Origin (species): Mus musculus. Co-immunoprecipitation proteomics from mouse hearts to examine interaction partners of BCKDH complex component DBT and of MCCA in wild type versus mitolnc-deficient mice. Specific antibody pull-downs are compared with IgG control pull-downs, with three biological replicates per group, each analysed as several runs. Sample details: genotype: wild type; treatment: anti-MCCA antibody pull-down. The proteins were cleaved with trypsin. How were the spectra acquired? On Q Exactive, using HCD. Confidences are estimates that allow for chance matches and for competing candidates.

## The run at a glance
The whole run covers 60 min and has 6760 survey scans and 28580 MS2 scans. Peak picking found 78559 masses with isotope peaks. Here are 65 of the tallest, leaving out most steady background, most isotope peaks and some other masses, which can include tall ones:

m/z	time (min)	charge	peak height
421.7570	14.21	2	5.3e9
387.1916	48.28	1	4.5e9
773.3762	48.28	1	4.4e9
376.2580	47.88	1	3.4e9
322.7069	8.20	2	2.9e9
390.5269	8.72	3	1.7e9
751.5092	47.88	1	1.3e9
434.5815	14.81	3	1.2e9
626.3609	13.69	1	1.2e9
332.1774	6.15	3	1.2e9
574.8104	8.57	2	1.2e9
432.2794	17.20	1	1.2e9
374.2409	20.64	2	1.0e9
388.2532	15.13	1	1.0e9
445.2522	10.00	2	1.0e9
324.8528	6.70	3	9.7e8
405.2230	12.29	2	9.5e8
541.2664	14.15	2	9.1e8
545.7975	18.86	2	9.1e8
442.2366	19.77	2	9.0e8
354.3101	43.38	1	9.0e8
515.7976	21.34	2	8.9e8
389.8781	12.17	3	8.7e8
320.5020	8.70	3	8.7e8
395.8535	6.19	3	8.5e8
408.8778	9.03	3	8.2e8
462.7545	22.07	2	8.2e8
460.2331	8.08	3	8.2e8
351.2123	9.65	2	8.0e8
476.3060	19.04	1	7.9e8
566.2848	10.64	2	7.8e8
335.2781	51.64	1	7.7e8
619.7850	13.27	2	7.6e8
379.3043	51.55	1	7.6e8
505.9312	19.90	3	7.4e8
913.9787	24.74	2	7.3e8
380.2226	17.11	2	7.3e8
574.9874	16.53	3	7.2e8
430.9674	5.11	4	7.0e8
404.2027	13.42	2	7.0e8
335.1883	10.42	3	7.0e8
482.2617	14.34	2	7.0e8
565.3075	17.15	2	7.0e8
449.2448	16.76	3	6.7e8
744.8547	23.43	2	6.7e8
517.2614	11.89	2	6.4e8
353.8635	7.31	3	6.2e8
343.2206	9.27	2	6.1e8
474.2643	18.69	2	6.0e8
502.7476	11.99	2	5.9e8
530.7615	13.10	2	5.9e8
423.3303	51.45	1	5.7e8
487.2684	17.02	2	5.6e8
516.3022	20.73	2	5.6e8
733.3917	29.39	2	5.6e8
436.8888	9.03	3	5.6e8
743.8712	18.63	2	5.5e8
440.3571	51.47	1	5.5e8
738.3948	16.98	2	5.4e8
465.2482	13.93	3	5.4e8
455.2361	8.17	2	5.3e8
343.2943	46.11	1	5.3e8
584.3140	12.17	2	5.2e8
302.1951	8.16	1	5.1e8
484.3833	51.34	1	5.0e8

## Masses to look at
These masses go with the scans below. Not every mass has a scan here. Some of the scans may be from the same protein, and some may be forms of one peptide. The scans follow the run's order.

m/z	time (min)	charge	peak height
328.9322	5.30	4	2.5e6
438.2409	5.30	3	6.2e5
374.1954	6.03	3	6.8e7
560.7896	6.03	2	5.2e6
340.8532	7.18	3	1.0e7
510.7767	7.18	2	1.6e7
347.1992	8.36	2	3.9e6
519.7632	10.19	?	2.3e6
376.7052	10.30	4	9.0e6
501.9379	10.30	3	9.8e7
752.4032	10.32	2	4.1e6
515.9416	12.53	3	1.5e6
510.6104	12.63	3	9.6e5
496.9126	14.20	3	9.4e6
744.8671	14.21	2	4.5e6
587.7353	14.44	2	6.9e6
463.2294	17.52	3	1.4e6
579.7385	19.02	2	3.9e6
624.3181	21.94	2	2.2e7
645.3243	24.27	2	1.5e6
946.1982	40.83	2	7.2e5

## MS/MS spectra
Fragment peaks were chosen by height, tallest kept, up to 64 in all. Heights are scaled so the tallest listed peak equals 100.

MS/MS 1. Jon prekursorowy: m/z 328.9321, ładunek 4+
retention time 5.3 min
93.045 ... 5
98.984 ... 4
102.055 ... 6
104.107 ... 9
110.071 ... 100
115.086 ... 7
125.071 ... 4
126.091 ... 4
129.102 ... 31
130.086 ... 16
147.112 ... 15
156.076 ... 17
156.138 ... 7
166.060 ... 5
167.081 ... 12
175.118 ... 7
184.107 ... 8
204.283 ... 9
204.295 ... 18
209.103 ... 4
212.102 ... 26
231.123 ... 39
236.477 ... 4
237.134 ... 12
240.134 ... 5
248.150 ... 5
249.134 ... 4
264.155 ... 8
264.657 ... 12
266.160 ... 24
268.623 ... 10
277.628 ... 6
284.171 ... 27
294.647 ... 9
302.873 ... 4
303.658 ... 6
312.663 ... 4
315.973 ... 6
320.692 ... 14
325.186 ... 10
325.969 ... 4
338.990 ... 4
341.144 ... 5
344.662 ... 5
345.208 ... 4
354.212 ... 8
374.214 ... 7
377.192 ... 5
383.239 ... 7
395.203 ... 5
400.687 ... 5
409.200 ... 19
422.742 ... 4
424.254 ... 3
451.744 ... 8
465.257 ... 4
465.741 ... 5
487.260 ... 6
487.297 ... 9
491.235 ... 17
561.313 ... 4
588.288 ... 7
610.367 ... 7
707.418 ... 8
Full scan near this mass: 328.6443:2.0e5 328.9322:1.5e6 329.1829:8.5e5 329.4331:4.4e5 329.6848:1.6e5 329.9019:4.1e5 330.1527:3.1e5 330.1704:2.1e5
Fragment assignments: 147.112 = y1 +K, 284.171 = y2 +H, 383.239 = y3 +V, 610.367 = y5 +NL, 707.418 = y6 +P, 354.212 = y6++, 236.477 = y6+++, 422.742 = y7++ +H, 212.102 = b2 +PN, 341.144 = b3 +E, 409.200 = b7++, 465.741 = b8++ +L, 129.102 = y1-H2O, 130.086 = y1-NH3, 266.160 = y2-H2O, 588.288 = b5-H2O, 294.647 = b5-H2O++, 400.687 = b7-NH3++, 184.107 = a2, 237.134 = internal VH, 325.186 = internal PNL, 377.192 = internal EKH-H2O, 395.203 = internal EKH, 424.254 = internal PNLV, 561.313 = internal PNLVH, 102.055 = E immonium, 110.071 = H immonium
Proposed peptide: PNEKHPNLVHK
ID confidence: almost certain
Alternatives: -

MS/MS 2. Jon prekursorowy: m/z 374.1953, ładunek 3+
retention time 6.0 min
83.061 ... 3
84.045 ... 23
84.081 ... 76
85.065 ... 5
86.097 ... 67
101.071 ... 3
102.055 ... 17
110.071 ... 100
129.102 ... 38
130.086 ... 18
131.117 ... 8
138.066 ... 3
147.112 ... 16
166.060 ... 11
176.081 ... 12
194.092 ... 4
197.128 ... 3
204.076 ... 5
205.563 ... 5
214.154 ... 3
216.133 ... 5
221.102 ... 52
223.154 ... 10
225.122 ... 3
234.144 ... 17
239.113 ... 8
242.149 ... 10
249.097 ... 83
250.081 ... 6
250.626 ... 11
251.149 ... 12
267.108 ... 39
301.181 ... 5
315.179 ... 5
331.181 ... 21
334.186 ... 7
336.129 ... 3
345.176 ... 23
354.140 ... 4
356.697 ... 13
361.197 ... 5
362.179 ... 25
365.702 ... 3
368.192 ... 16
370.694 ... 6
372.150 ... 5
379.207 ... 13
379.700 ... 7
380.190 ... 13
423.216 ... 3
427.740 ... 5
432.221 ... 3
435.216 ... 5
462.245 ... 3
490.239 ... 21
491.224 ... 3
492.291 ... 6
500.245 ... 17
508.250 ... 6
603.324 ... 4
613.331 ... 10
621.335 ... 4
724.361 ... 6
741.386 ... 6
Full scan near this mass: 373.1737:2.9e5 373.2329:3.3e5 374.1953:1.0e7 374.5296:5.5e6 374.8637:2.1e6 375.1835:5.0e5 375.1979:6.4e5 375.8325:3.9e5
Fragment assignments: 147.112 = y1 +K, 234.144 = y2 +S, 500.245 = y4 +HE, 250.626 = y4++, 613.331 = y5 +L, 741.386 = y6 +Q, 427.740 = y7++ +I, 331.181 = y8+++ +H, 267.108 = b2 +EH, 380.190 = b3 +I, 508.250 = b4 +Q, 621.335 = b5 +L, 379.700 = b6++ +H, 129.102 = y1-H2O, 130.086 = y1-NH3, 216.133 = y2-H2O, 345.176 = y3-H2O, 724.361 = y6-NH3, 249.097 = b2-H2O, 362.179 = b3-H2O, 490.239 = b4-H2O, 491.224 = b4-NH3, 603.324 = b5-H2O, 370.694 = b6-H2O++, 435.216 = b7-H2O++, 102.055 = a1, 239.113 = a2, 368.192 = precursor-H2O+++, 214.154 = internal IQ-CO, 223.154 = internal HI-CO, 242.149 = internal IQ, 251.149 = internal HI, 336.129 = internal HES-H2O, 354.140 = internal HES, 379.207 = internal HIQ, 492.291 = internal HIQL, 84.045 = E-H2O immonium, 84.081 = K-NH3 immonium, 86.097 = L/I immonium, 101.071 = Q immonium, 110.071 = H immonium
Proposed peptide: EHIQLHESK
ID confidence: almost certain
Alternatives: -

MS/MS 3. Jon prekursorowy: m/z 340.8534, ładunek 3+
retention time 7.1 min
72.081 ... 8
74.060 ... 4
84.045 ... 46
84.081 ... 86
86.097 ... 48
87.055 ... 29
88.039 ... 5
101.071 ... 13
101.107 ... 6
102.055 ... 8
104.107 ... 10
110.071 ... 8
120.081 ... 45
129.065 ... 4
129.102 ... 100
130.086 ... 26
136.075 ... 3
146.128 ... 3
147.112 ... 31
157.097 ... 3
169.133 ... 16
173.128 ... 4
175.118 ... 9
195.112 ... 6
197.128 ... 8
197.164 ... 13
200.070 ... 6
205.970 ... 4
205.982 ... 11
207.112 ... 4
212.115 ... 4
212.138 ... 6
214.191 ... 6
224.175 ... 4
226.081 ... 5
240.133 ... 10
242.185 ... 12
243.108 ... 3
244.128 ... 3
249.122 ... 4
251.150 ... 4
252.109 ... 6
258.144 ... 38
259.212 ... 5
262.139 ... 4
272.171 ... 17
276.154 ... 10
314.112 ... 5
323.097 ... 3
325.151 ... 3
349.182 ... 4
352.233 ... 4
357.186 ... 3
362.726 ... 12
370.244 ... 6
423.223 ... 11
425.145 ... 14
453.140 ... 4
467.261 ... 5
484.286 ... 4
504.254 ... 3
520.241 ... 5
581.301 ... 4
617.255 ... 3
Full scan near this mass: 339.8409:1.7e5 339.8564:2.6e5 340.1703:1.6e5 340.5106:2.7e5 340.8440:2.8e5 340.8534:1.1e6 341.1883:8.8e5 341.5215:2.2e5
Fragment assignments: 147.112 = y1 +K, 74.060 = y1++, 276.154 = y2 +E, 423.223 = y3 +F, 212.115 = y3++, 242.185 = b2 +KI, 370.244 = b3 +Q, 484.286 = b4 +N, 129.102 = y1-H2O, 130.086 = y1-NH3, 258.144 = y2-H2O, 520.241 = y4-NH3, 224.175 = b2-H2O, 352.233 = b3-H2O, 467.261 = b4-NH3, 581.301 = b5-NH3, 101.107 = a1, 214.191 = a2, 84.045 = E-H2O immonium, 84.081 = K-NH3 immonium, 86.097 = L/I immonium, 87.055 = N immonium, 101.071 = Q immonium, 102.055 = E immonium, 120.081 = F immonium
Proposed peptide: KIQNNFEK
ID confidence: almost certain
Alternatives: -

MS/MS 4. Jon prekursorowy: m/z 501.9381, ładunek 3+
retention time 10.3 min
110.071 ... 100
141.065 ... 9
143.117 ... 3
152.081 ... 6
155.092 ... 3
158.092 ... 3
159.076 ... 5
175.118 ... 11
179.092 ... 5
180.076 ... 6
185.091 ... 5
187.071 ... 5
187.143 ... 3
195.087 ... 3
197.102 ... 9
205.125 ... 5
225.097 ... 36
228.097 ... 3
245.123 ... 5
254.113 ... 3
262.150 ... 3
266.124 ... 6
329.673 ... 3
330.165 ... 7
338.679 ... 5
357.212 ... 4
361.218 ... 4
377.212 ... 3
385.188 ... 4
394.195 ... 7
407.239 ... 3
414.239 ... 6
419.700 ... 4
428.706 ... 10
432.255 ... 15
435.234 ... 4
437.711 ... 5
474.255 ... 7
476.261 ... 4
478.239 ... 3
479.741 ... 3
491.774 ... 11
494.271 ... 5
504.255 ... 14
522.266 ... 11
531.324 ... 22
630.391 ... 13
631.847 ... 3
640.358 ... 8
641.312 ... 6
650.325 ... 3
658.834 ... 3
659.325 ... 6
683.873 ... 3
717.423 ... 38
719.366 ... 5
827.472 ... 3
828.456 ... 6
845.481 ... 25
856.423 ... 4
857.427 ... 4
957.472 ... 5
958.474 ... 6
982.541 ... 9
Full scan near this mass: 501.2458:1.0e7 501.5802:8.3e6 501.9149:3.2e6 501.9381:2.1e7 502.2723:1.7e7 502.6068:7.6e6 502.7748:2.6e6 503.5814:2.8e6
Fragment assignments: 175.118 = y1 +R, 262.150 = y2 +S, 361.218 = y3 +V, 432.255 = y4 +A, 531.324 = y5 +V, 630.391 = y6 +V, 717.423 = y7 +S, 845.481 = y8 +Q, 982.541 = y9 +H, 491.774 = y9++, 640.358 = y12++ +PSI, 683.873 = y13++ +S, 225.097 = b2 +HS, 522.266 = b5 +PSI, 659.325 = b6 +H, 330.165 = b6++, 394.195 = b7++ +Q, 437.711 = b8++ +S, 158.092 = y1-NH3, 245.123 = y2-NH3, 827.472 = y8-H2O, 828.456 = y8-NH3, 631.847 = y12-NH3++, 504.255 = b5-H2O, 641.312 = b6-H2O, 385.188 = b7-H2O++, 428.706 = b8-H2O++, 478.239 = b9-H2O++, 197.102 = a2, 494.271 = a5, 185.091 = internal SP, 266.124 = internal HQ, 357.212 = internal SVVA, 435.234 = internal PSIH, 650.325 = internal PSIHQS, 110.071 = H immonium
Proposed peptide: HSPSIHQSVVAVSR
ID confidence: almost certain
Alternatives: -

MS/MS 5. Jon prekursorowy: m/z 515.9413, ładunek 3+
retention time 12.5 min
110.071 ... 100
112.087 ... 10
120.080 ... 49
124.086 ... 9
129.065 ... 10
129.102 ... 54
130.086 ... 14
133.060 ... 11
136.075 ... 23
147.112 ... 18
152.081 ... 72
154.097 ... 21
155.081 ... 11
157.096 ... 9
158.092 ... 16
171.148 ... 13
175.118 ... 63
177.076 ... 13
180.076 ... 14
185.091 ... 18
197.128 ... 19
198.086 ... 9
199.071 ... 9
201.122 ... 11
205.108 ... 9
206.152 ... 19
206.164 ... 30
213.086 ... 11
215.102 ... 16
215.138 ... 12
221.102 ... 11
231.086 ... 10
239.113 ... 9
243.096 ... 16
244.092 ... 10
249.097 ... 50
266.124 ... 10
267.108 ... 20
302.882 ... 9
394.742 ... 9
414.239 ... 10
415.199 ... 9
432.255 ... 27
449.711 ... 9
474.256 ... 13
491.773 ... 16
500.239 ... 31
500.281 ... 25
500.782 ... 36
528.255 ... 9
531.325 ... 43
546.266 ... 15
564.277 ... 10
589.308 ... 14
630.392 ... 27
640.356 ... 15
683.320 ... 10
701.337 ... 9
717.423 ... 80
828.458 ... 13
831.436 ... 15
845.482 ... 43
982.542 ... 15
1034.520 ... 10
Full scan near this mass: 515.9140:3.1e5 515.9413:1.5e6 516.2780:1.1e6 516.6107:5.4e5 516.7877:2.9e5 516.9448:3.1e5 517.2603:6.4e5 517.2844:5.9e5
Relative to scan 4, the neutral mass is about 42.01 Da heavier. The peaks in common include that scan's y4, y5, y6, y7, y8, y9, y9++ and y12++. Shifted by that mass, divided by the ion's charge: that scan's b2 to 267.108, b5 to 564.277, b6 to 701.337, b7++ to 415.199.
Fragment assignments: 175.118 = y1 +R, 432.255 = y4 +AVS, 531.325 = y5 +V, 630.392 = y6 +V, 717.423 = y7 +S, 845.482 = y8 +Q, 982.542 = y9 +H, 491.773 = y9++, 640.356 = y12++ +PSI, 180.076 = b1 +(+42.01)-H, 267.108 = b2 +S, 564.277 = b5 +PSI, 701.337 = b6 +H, 415.199 = b7++ +Q, 158.092 = y1-NH3, 828.458 = y8-NH3, 249.097 = b2-H2O, 546.266 = b5-H2O, 683.320 = b6-H2O, 449.711 = b8-H2O++, 152.081 = a1, 239.113 = a2, 157.096 = internal SP-CO, 185.091 = internal SP, 201.122 = internal SI, 266.124 = internal HQ, 110.071 = H immonium, 112.087 = R-NH3 immonium
Proposed peptide: (+42.01)-HSPSIHQSVVAVSR
ID confidence: highly likely
Alternatives: -

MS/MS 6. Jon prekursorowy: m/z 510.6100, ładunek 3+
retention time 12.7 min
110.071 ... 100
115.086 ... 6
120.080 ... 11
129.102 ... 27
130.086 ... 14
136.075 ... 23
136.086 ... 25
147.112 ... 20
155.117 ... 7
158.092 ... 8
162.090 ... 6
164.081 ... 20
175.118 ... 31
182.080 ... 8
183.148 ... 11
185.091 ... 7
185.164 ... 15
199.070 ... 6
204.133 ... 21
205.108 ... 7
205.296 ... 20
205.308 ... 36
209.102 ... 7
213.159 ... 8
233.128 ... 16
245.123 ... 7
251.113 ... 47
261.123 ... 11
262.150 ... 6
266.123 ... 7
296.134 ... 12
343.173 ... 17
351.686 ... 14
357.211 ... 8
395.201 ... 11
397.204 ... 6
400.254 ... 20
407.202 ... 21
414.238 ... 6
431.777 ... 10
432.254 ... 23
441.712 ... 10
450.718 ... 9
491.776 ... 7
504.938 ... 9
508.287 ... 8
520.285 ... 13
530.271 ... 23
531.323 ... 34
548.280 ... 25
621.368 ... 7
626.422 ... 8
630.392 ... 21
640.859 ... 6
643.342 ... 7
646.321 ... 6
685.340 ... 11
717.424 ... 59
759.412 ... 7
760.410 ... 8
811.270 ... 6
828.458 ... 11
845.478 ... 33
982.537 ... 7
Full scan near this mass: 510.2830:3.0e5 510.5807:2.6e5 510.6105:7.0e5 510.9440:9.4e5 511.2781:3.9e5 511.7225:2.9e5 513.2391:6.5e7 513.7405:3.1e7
Compared with scan 4, this peptide measures about 26.02 Da heavier. Shared peaks include scan 4's y2, y4, y5, y6, y7, y8, y9 and y9++. Shifted by that mass, divided by the ion's charge: that scan's b2 to 251.113, b5 to 548.280, b6 to 685.340, b6++ to 343.173, b7++ to 407.202.
Fragment assignments: 175.118 = y1 +R, 262.150 = y2 +S, 432.254 = y4 +AV, 531.323 = y5 +V, 630.392 = y6 +V, 717.424 = y7 +S, 845.478 = y8 +Q, 982.537 = y9 +H, 491.776 = y9++, 164.081 = b1 +(+26.02)-H, 251.113 = b2 +S, 548.280 = b5 +PSI, 685.340 = b6 +H, 343.173 = b6++, 407.202 = b7++ +Q, 450.718 = b8++ +S, 158.092 = y1-NH3, 245.123 = y2-NH3, 828.458 = y8-NH3, 530.271 = b5-H2O, 441.712 = b8-H2O++, 136.086 = a1, 520.285 = a5, 504.938 = precursor-NH3+++, 185.091 = internal SP, 266.123 = internal HQ, 357.211 = internal SVVA, 110.071 = H immonium
Proposed peptide: (+26.02)-HSPSIHQSVVAVSR
ID confidence: highly likely
Alternatives: -

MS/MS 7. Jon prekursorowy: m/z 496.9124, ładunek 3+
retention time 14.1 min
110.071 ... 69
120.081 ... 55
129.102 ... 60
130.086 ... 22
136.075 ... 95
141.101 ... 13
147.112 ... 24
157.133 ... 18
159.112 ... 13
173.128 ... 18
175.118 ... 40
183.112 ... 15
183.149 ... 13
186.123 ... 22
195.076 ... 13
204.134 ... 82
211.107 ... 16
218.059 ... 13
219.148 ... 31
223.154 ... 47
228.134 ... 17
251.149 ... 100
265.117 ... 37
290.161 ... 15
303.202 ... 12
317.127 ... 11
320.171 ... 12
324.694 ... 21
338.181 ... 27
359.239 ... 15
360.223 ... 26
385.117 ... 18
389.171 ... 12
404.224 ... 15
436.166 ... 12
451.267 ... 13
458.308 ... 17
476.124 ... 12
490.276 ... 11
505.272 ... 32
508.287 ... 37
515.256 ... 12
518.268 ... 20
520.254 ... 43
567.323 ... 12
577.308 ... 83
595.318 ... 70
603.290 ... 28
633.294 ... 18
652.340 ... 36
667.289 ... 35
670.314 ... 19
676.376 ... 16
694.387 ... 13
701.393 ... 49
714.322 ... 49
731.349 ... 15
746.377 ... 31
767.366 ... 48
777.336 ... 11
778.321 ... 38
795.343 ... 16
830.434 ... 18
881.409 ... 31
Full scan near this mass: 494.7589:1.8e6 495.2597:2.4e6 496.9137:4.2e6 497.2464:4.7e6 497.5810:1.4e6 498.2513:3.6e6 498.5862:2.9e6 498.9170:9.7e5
Fragment assignments: 147.112 = y1 +K, 204.134 = y2 +G, 303.202 = y3 +V, 360.223 = y4 +G, 520.254 = y5 +C(+57.02), 667.289 = y6 +M(+15.99), 795.343 = y7 +Q, 251.149 = b2 +HL, 338.181 = b3 +S, 451.267 = b4 +L, 508.287 = b5 +G, 595.318 = b6 +S, 694.387 = b7 +V, 129.102 = y1-H2O, 130.086 = y1-NH3, 186.123 = y2-H2O, 603.290 = y6-CH4SO, 731.349 = y7-CH4SO, 778.321 = y7-NH3, 320.171 = b3-H2O, 490.276 = b5-H2O, 577.308 = b6-H2O, 676.376 = b7-H2O, 223.154 = a2, 567.323 = a6, 218.059 = internal C(+57.02)G, 228.134 = internal VQ, 317.127 = internal C(+57.02)GV, 110.071 = H immonium
Proposed peptide: HLSLGSVQM(+15.99)C(+57.02)GVGK
ID confidence: almost certain
Alternatives: -

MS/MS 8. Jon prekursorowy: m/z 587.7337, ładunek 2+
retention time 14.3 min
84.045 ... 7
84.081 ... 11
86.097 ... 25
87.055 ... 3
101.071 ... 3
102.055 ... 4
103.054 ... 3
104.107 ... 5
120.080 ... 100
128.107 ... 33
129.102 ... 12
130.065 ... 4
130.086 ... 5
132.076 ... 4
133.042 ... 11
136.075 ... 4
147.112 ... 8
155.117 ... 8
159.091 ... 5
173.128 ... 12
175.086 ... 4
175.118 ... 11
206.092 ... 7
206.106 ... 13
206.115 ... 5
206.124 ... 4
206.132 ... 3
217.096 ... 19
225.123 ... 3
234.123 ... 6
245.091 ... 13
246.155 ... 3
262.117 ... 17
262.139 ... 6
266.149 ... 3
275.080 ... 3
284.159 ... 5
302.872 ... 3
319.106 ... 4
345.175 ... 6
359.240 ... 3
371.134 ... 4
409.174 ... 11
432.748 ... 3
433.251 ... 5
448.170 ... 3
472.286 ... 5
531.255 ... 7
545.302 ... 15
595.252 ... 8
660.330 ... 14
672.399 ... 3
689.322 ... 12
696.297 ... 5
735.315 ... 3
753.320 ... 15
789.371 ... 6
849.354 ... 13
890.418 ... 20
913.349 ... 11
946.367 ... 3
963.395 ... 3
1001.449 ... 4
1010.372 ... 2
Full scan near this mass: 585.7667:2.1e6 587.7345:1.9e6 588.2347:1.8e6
Fragment assignments: 147.112 = y1 +K, 262.139 = y2 +D, 409.174 = y3 +M(+15.99), 595.252 = y4 +W, 696.297 = y5 +T, 753.320 = y6 +G, 262.117 = b2 +FN, 129.102 = y1-H2O, 130.086 = y1-NH3, 345.175 = y3-CH4SO, 531.255 = y4-CH4SO, 689.322 = y6-CH4SO, 735.315 = y6-H2O, 849.354 = y7-CH4SO, 448.170 = y7-H2O++, 963.395 = y8-CH4SO, 1010.372 = y8-NH3, 245.091 = b2-NH3, 234.123 = a2, 319.106 = internal C(+57.02)GT, 84.081 = K-NH3 immonium, 87.055 = N immonium, 120.080 = F immonium, 133.042 = C(cam) immonium, 159.091 = W immonium
Proposed peptide: FNC(+57.02)GTWM(+15.99)DK
ID confidence: almost certain
Alternatives: -

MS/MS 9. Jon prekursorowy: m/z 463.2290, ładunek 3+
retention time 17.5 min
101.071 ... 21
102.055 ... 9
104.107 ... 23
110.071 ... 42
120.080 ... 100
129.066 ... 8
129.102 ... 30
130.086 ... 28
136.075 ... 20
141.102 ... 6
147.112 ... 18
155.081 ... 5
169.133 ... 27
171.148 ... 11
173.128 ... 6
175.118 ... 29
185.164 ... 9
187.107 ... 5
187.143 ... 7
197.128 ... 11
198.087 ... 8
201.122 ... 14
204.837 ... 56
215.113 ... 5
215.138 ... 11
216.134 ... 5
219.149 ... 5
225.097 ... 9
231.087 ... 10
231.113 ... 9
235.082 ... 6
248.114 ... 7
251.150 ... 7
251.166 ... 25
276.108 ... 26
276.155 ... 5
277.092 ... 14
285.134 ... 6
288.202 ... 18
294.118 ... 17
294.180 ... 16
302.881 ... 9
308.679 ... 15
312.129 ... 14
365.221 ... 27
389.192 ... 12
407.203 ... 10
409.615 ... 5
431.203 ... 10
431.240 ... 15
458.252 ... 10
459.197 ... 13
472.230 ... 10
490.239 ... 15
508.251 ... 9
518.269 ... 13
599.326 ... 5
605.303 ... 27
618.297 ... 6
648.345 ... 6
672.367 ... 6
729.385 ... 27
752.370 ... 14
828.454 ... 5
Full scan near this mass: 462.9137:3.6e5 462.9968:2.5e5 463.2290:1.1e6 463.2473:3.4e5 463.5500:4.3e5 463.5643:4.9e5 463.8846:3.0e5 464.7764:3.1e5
Fragment assignments: 147.112 = y1 +K, 294.180 = y2 +F, 431.240 = y3 +H, 518.269 = y4 +S, 605.303 = y5 +S, 752.370 = y6 +F, 294.118 = b2 +(+42.01)-NH, 407.203 = b3 +L, 508.251 = b4 +T, 129.102 = y1-H2O, 130.086 = y1-NH3, 276.108 = b2-H2O, 277.092 = b2-NH3, 389.192 = b3-H2O, 490.239 = b4-H2O, 618.297 = b5-H2O, 129.066 = a1, 312.129 = internal SSH, 459.197 = internal FSSH, 101.071 = Q immonium, 110.071 = H immonium, 120.080 = F immonium
Proposed peptide: (+42.01)-NHLTQFSSHFK
ID confidence: highly likely
Alternatives: -

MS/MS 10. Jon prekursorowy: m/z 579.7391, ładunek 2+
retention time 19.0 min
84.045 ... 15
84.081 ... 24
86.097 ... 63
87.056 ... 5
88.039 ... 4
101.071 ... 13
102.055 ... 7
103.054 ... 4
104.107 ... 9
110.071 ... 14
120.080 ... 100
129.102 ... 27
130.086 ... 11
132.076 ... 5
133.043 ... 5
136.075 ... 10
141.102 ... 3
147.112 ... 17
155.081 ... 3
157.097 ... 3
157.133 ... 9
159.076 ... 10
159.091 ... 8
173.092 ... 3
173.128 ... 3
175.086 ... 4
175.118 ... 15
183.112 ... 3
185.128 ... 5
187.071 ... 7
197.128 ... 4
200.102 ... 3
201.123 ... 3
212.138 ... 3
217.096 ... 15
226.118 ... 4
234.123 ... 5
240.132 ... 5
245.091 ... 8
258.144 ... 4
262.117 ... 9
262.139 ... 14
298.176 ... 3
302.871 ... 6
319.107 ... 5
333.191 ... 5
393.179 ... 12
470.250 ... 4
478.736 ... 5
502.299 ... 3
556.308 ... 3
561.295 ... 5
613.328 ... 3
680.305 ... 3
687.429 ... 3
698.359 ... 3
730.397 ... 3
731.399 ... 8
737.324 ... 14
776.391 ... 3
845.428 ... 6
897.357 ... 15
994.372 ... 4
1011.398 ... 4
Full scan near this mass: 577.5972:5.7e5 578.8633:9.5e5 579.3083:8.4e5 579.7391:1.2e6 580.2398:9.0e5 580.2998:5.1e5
Relative to scan 8, the neutral mass is about 15.99 Da lighter. Recurring here: scan 8's b2, y1 and y2. Shifted by that mass: that scan's y3 to 393.179, y5 to 680.305, y6 to 737.324.
Fragment assignments: 147.112 = y1 +K, 262.139 = y2 +D, 393.179 = y3 +M, 680.305 = y5 +TW, 737.324 = y6 +G, 897.357 = y7 +C(+57.02), 1011.398 = y8 +N, 262.117 = b2 +FN, 129.102 = y1-H2O, 130.086 = y1-NH3, 245.091 = b2-NH3, 234.123 = a2, 319.107 = internal C(+57.02)GT, 84.081 = K-NH3 immonium, 87.056 = N immonium, 88.039 = D immonium, 120.080 = F immonium, 133.043 = C(cam) immonium, 159.091 = W immonium
Proposed peptide: FNC(+57.02)GTWMDK
ID confidence: almost certain
Alternatives: -

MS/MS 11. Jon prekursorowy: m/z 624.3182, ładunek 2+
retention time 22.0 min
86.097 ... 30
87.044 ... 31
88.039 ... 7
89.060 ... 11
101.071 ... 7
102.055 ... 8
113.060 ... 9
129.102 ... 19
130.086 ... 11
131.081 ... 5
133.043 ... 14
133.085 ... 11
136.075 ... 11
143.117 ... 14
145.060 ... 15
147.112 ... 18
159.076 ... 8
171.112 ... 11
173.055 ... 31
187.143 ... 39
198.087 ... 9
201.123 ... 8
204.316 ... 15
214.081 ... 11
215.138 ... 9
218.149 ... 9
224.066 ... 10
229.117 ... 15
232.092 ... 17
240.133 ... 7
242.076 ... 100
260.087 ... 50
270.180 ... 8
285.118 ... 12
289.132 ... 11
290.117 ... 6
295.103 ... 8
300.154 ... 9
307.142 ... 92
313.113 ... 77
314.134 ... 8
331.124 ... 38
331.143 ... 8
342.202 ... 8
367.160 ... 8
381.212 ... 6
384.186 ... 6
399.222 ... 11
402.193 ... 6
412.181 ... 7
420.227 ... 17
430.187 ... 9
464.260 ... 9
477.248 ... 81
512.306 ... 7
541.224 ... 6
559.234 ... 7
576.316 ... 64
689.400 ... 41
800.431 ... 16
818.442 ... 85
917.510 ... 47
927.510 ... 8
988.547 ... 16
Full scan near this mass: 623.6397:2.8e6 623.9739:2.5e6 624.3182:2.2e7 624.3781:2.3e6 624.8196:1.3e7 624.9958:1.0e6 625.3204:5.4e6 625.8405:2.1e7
Fragment assignments: 147.112 = y1 +K, 307.142 = y2 +C(+57.02), 420.227 = y3 +L, 477.248 = y4 +G, 576.316 = y5 +V, 689.400 = y6 +I, 818.442 = y7 +E, 917.510 = y8 +V, 988.547 = y9 +A, 173.055 = b2 +DG, 260.087 = b3 +S, 331.124 = b4 +A, 559.234 = b6 +VE, 129.102 = y1-H2O, 130.086 = y1-NH3, 289.132 = y2-H2O, 290.117 = y2-NH3, 800.431 = y7-H2O, 242.076 = b3-H2O, 313.113 = b4-H2O, 412.181 = b5-H2O, 541.224 = b6-H2O, 88.039 = a1, 145.060 = a2, 232.092 = a3, 131.081 = internal SA-CO, 143.117 = internal AV-CO, 159.076 = internal SA, 171.112 = internal AV, 201.123 = internal VE-CO, 229.117 = internal VE, 270.180 = internal IVG, 300.154 = internal AVE, 331.143 = internal GLC(+57.02), 342.202 = internal VEI, 399.222 = internal EIVG, 86.097 = L/I immonium, 102.055 = E immonium, 133.043 = C(cam) immonium
Proposed peptide: DGSAVEIVGLC(+57.02)K
ID confidence: almost certain
Alternatives: -

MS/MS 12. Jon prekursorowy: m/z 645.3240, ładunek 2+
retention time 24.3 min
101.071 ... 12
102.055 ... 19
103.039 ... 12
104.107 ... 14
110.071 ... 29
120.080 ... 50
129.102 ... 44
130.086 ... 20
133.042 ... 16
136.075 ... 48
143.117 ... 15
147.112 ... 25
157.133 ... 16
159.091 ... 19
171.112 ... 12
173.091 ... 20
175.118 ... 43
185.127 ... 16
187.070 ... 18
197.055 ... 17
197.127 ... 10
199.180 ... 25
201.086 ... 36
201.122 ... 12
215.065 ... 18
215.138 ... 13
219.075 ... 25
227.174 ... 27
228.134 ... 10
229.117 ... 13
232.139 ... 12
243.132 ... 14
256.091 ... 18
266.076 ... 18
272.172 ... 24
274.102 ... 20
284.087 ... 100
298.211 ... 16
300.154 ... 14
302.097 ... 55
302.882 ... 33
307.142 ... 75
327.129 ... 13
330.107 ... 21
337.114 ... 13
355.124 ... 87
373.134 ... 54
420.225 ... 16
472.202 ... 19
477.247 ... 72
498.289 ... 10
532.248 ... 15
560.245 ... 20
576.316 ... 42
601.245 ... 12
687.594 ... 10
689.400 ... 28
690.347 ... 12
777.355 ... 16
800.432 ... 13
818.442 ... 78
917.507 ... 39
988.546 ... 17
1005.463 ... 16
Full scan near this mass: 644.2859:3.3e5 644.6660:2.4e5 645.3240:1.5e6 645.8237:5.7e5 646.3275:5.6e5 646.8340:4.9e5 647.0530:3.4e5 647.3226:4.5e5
Relative to scan 11, this peptide measures about 42.01 Da heavier. Recurring here: that scan's y2, y3, y4, y5, y6, y7, y8 and y9. Moved by the same mass: scan 11's b2 to 215.065, b3 to 302.097, b4 to 373.134, b6 to 601.245.
Fragment assignments: 147.112 = y1 +K, 307.142 = y2 +C(+57.02), 420.225 = y3 +L, 477.247 = y4 +G, 576.316 = y5 +V, 689.400 = y6 +I, 818.442 = y7 +E, 917.507 = y8 +V, 988.546 = y9 +A, 215.065 = b2 +(+42.01)-DG, 302.097 = b3 +S, 373.134 = b4 +A, 472.202 = b5 +V, 601.245 = b6 +E, 129.102 = y1-H2O, 130.086 = y1-NH3, 800.432 = y7-H2O, 197.055 = b2-H2O, 284.087 = b3-H2O, 355.124 = b4-H2O, 187.070 = a2, 274.102 = a3, 143.117 = internal AV-CO, 171.112 = internal AV, 201.122 = internal VE-CO, 215.138 = internal EI-CO, 229.117 = internal VE, 243.132 = internal EI, 300.154 = internal AVE, 102.055 = E immonium, 133.042 = C(cam) immonium
Proposed peptide: (+42.01)-DGSAVEIVGLC(+57.02)K
ID confidence: highly likely
Alternatives: -

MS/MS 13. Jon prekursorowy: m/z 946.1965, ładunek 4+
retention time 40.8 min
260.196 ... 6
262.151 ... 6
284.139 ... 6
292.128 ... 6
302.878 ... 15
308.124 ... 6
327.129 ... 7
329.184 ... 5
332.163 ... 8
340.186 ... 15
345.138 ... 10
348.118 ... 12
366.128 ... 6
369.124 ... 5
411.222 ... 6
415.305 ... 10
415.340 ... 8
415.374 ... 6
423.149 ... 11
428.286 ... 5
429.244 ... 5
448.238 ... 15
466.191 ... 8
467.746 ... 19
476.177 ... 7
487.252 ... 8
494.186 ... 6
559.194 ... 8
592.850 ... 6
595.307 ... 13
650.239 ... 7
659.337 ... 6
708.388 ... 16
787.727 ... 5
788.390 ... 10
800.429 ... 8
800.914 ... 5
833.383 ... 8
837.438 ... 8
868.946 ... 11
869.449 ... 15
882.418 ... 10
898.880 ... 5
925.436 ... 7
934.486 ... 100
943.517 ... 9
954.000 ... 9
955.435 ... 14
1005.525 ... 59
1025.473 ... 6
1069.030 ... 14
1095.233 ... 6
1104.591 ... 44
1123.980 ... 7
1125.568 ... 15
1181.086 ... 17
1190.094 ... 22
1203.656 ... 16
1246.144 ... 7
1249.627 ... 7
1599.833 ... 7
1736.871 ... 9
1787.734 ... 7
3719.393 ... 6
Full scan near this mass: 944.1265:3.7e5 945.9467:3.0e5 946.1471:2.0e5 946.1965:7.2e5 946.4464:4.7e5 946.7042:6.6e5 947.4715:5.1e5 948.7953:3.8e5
Fragment assignments: 448.238 = y4, 595.307 = y5 +F, 708.388 = y6 +L, 837.438 = y7 +E, 934.486 = y8 +P, 467.746 = y8++, 1005.525 = y9 +A, 1104.591 = y10 +V, 1203.656 = y11 +V, 366.128 = b3 +DSY, 423.149 = b4 +G, 494.186 = b5 +A, 1123.980 = b19++, 329.184 = y3-H2O, 348.118 = b3-H2O, 476.177 = b5-H2O, 650.239 = b7-H2O, 466.191 = a5, 284.139 = internal PW, 292.128 = internal YQ, 308.124 = internal SYG, 332.163 = internal IAM(+15.99), 340.186 = internal PEL, 411.222 = internal APEL, 487.252 = internal PELF, 559.194 = internal PWC(+57.02)D, 659.337 = internal PELFTA
Proposed peptide: DSYGASSPWC(+57.02)DYQLRPN(+0.98)FTIAM(+15.99)VVAPELFTAEK selected as M+1
ID confidence: less likely
Alternatives: DSYGASSPWC(+57.02)DYQLRPNFTIAM(+15.99)VVAPELFTAEK selected as M+2 [less likely]; DSYGASSPWC(+57.02)DYQ(+0.98)LRPNFTIAM(+15.99)VVAPELFTAEK selected as M+1 [less likely]; DSYGASSPW(+15.99)C(+57.02)DYQLRPNFTIAMVVAPELFTAEK selected as M+2 [less likely]

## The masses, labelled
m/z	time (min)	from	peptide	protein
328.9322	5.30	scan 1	PNEKHPNLVHK	Agl
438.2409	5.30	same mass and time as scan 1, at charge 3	PNEKHPNLVHK	Agl
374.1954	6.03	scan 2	EHIQLHESK	Agl
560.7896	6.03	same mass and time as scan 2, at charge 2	EHIQLHESK	Agl
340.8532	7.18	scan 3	KIQNNFEK	Agl
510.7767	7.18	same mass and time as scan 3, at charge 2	KIQNNFEK	Agl
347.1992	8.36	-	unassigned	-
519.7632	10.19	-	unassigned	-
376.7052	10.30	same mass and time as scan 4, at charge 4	HSPSIHQSVVAVSR	Agl
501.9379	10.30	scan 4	HSPSIHQSVVAVSR	Agl
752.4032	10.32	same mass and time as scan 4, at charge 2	HSPSIHQSVVAVSR	Agl
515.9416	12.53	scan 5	(+42.01)-HSPSIHQSVVAVSR	Agl
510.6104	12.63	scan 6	(+26.02)-HSPSIHQSVVAVSR	Agl
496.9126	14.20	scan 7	HLSLGSVQM(+15.99)C(+57.02)GVGK	Agl
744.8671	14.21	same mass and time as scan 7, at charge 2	HLSLGSVQM(+15.99)C(+57.02)GVGK	Agl
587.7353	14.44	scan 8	FNC(+57.02)GTWM(+15.99)DK	Agl
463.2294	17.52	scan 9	(+42.01)-NHLTQFSSHFK	Agl
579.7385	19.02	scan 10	FNC(+57.02)GTWMDK	Agl
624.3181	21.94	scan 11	DGSAVEIVGLC(+57.02)K	Agl
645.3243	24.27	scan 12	(+42.01)-DGSAVEIVGLC(+57.02)K	Agl
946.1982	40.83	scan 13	DSYGASSPWC(+57.02)DYQLRPN(+0.98)FTIAM(+15.99)VVAPELFTAEK selected as M+1 (only a guess)	Agl, if the peptide is right

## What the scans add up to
- Scans 1, 2, 3, 4, 5, 6, 7, 8, 9, 10, 11 and 12: 8 peptides of Glycogen debranching enzyme (Agl, F8VPN4). These scans cover residues 735-748, 808-816, 865-875, 1039-1052, 1254-1262, 1280-1291, 1330-1337 and 1348-1358 of its 1532 residues. Scan 13 may belong here too.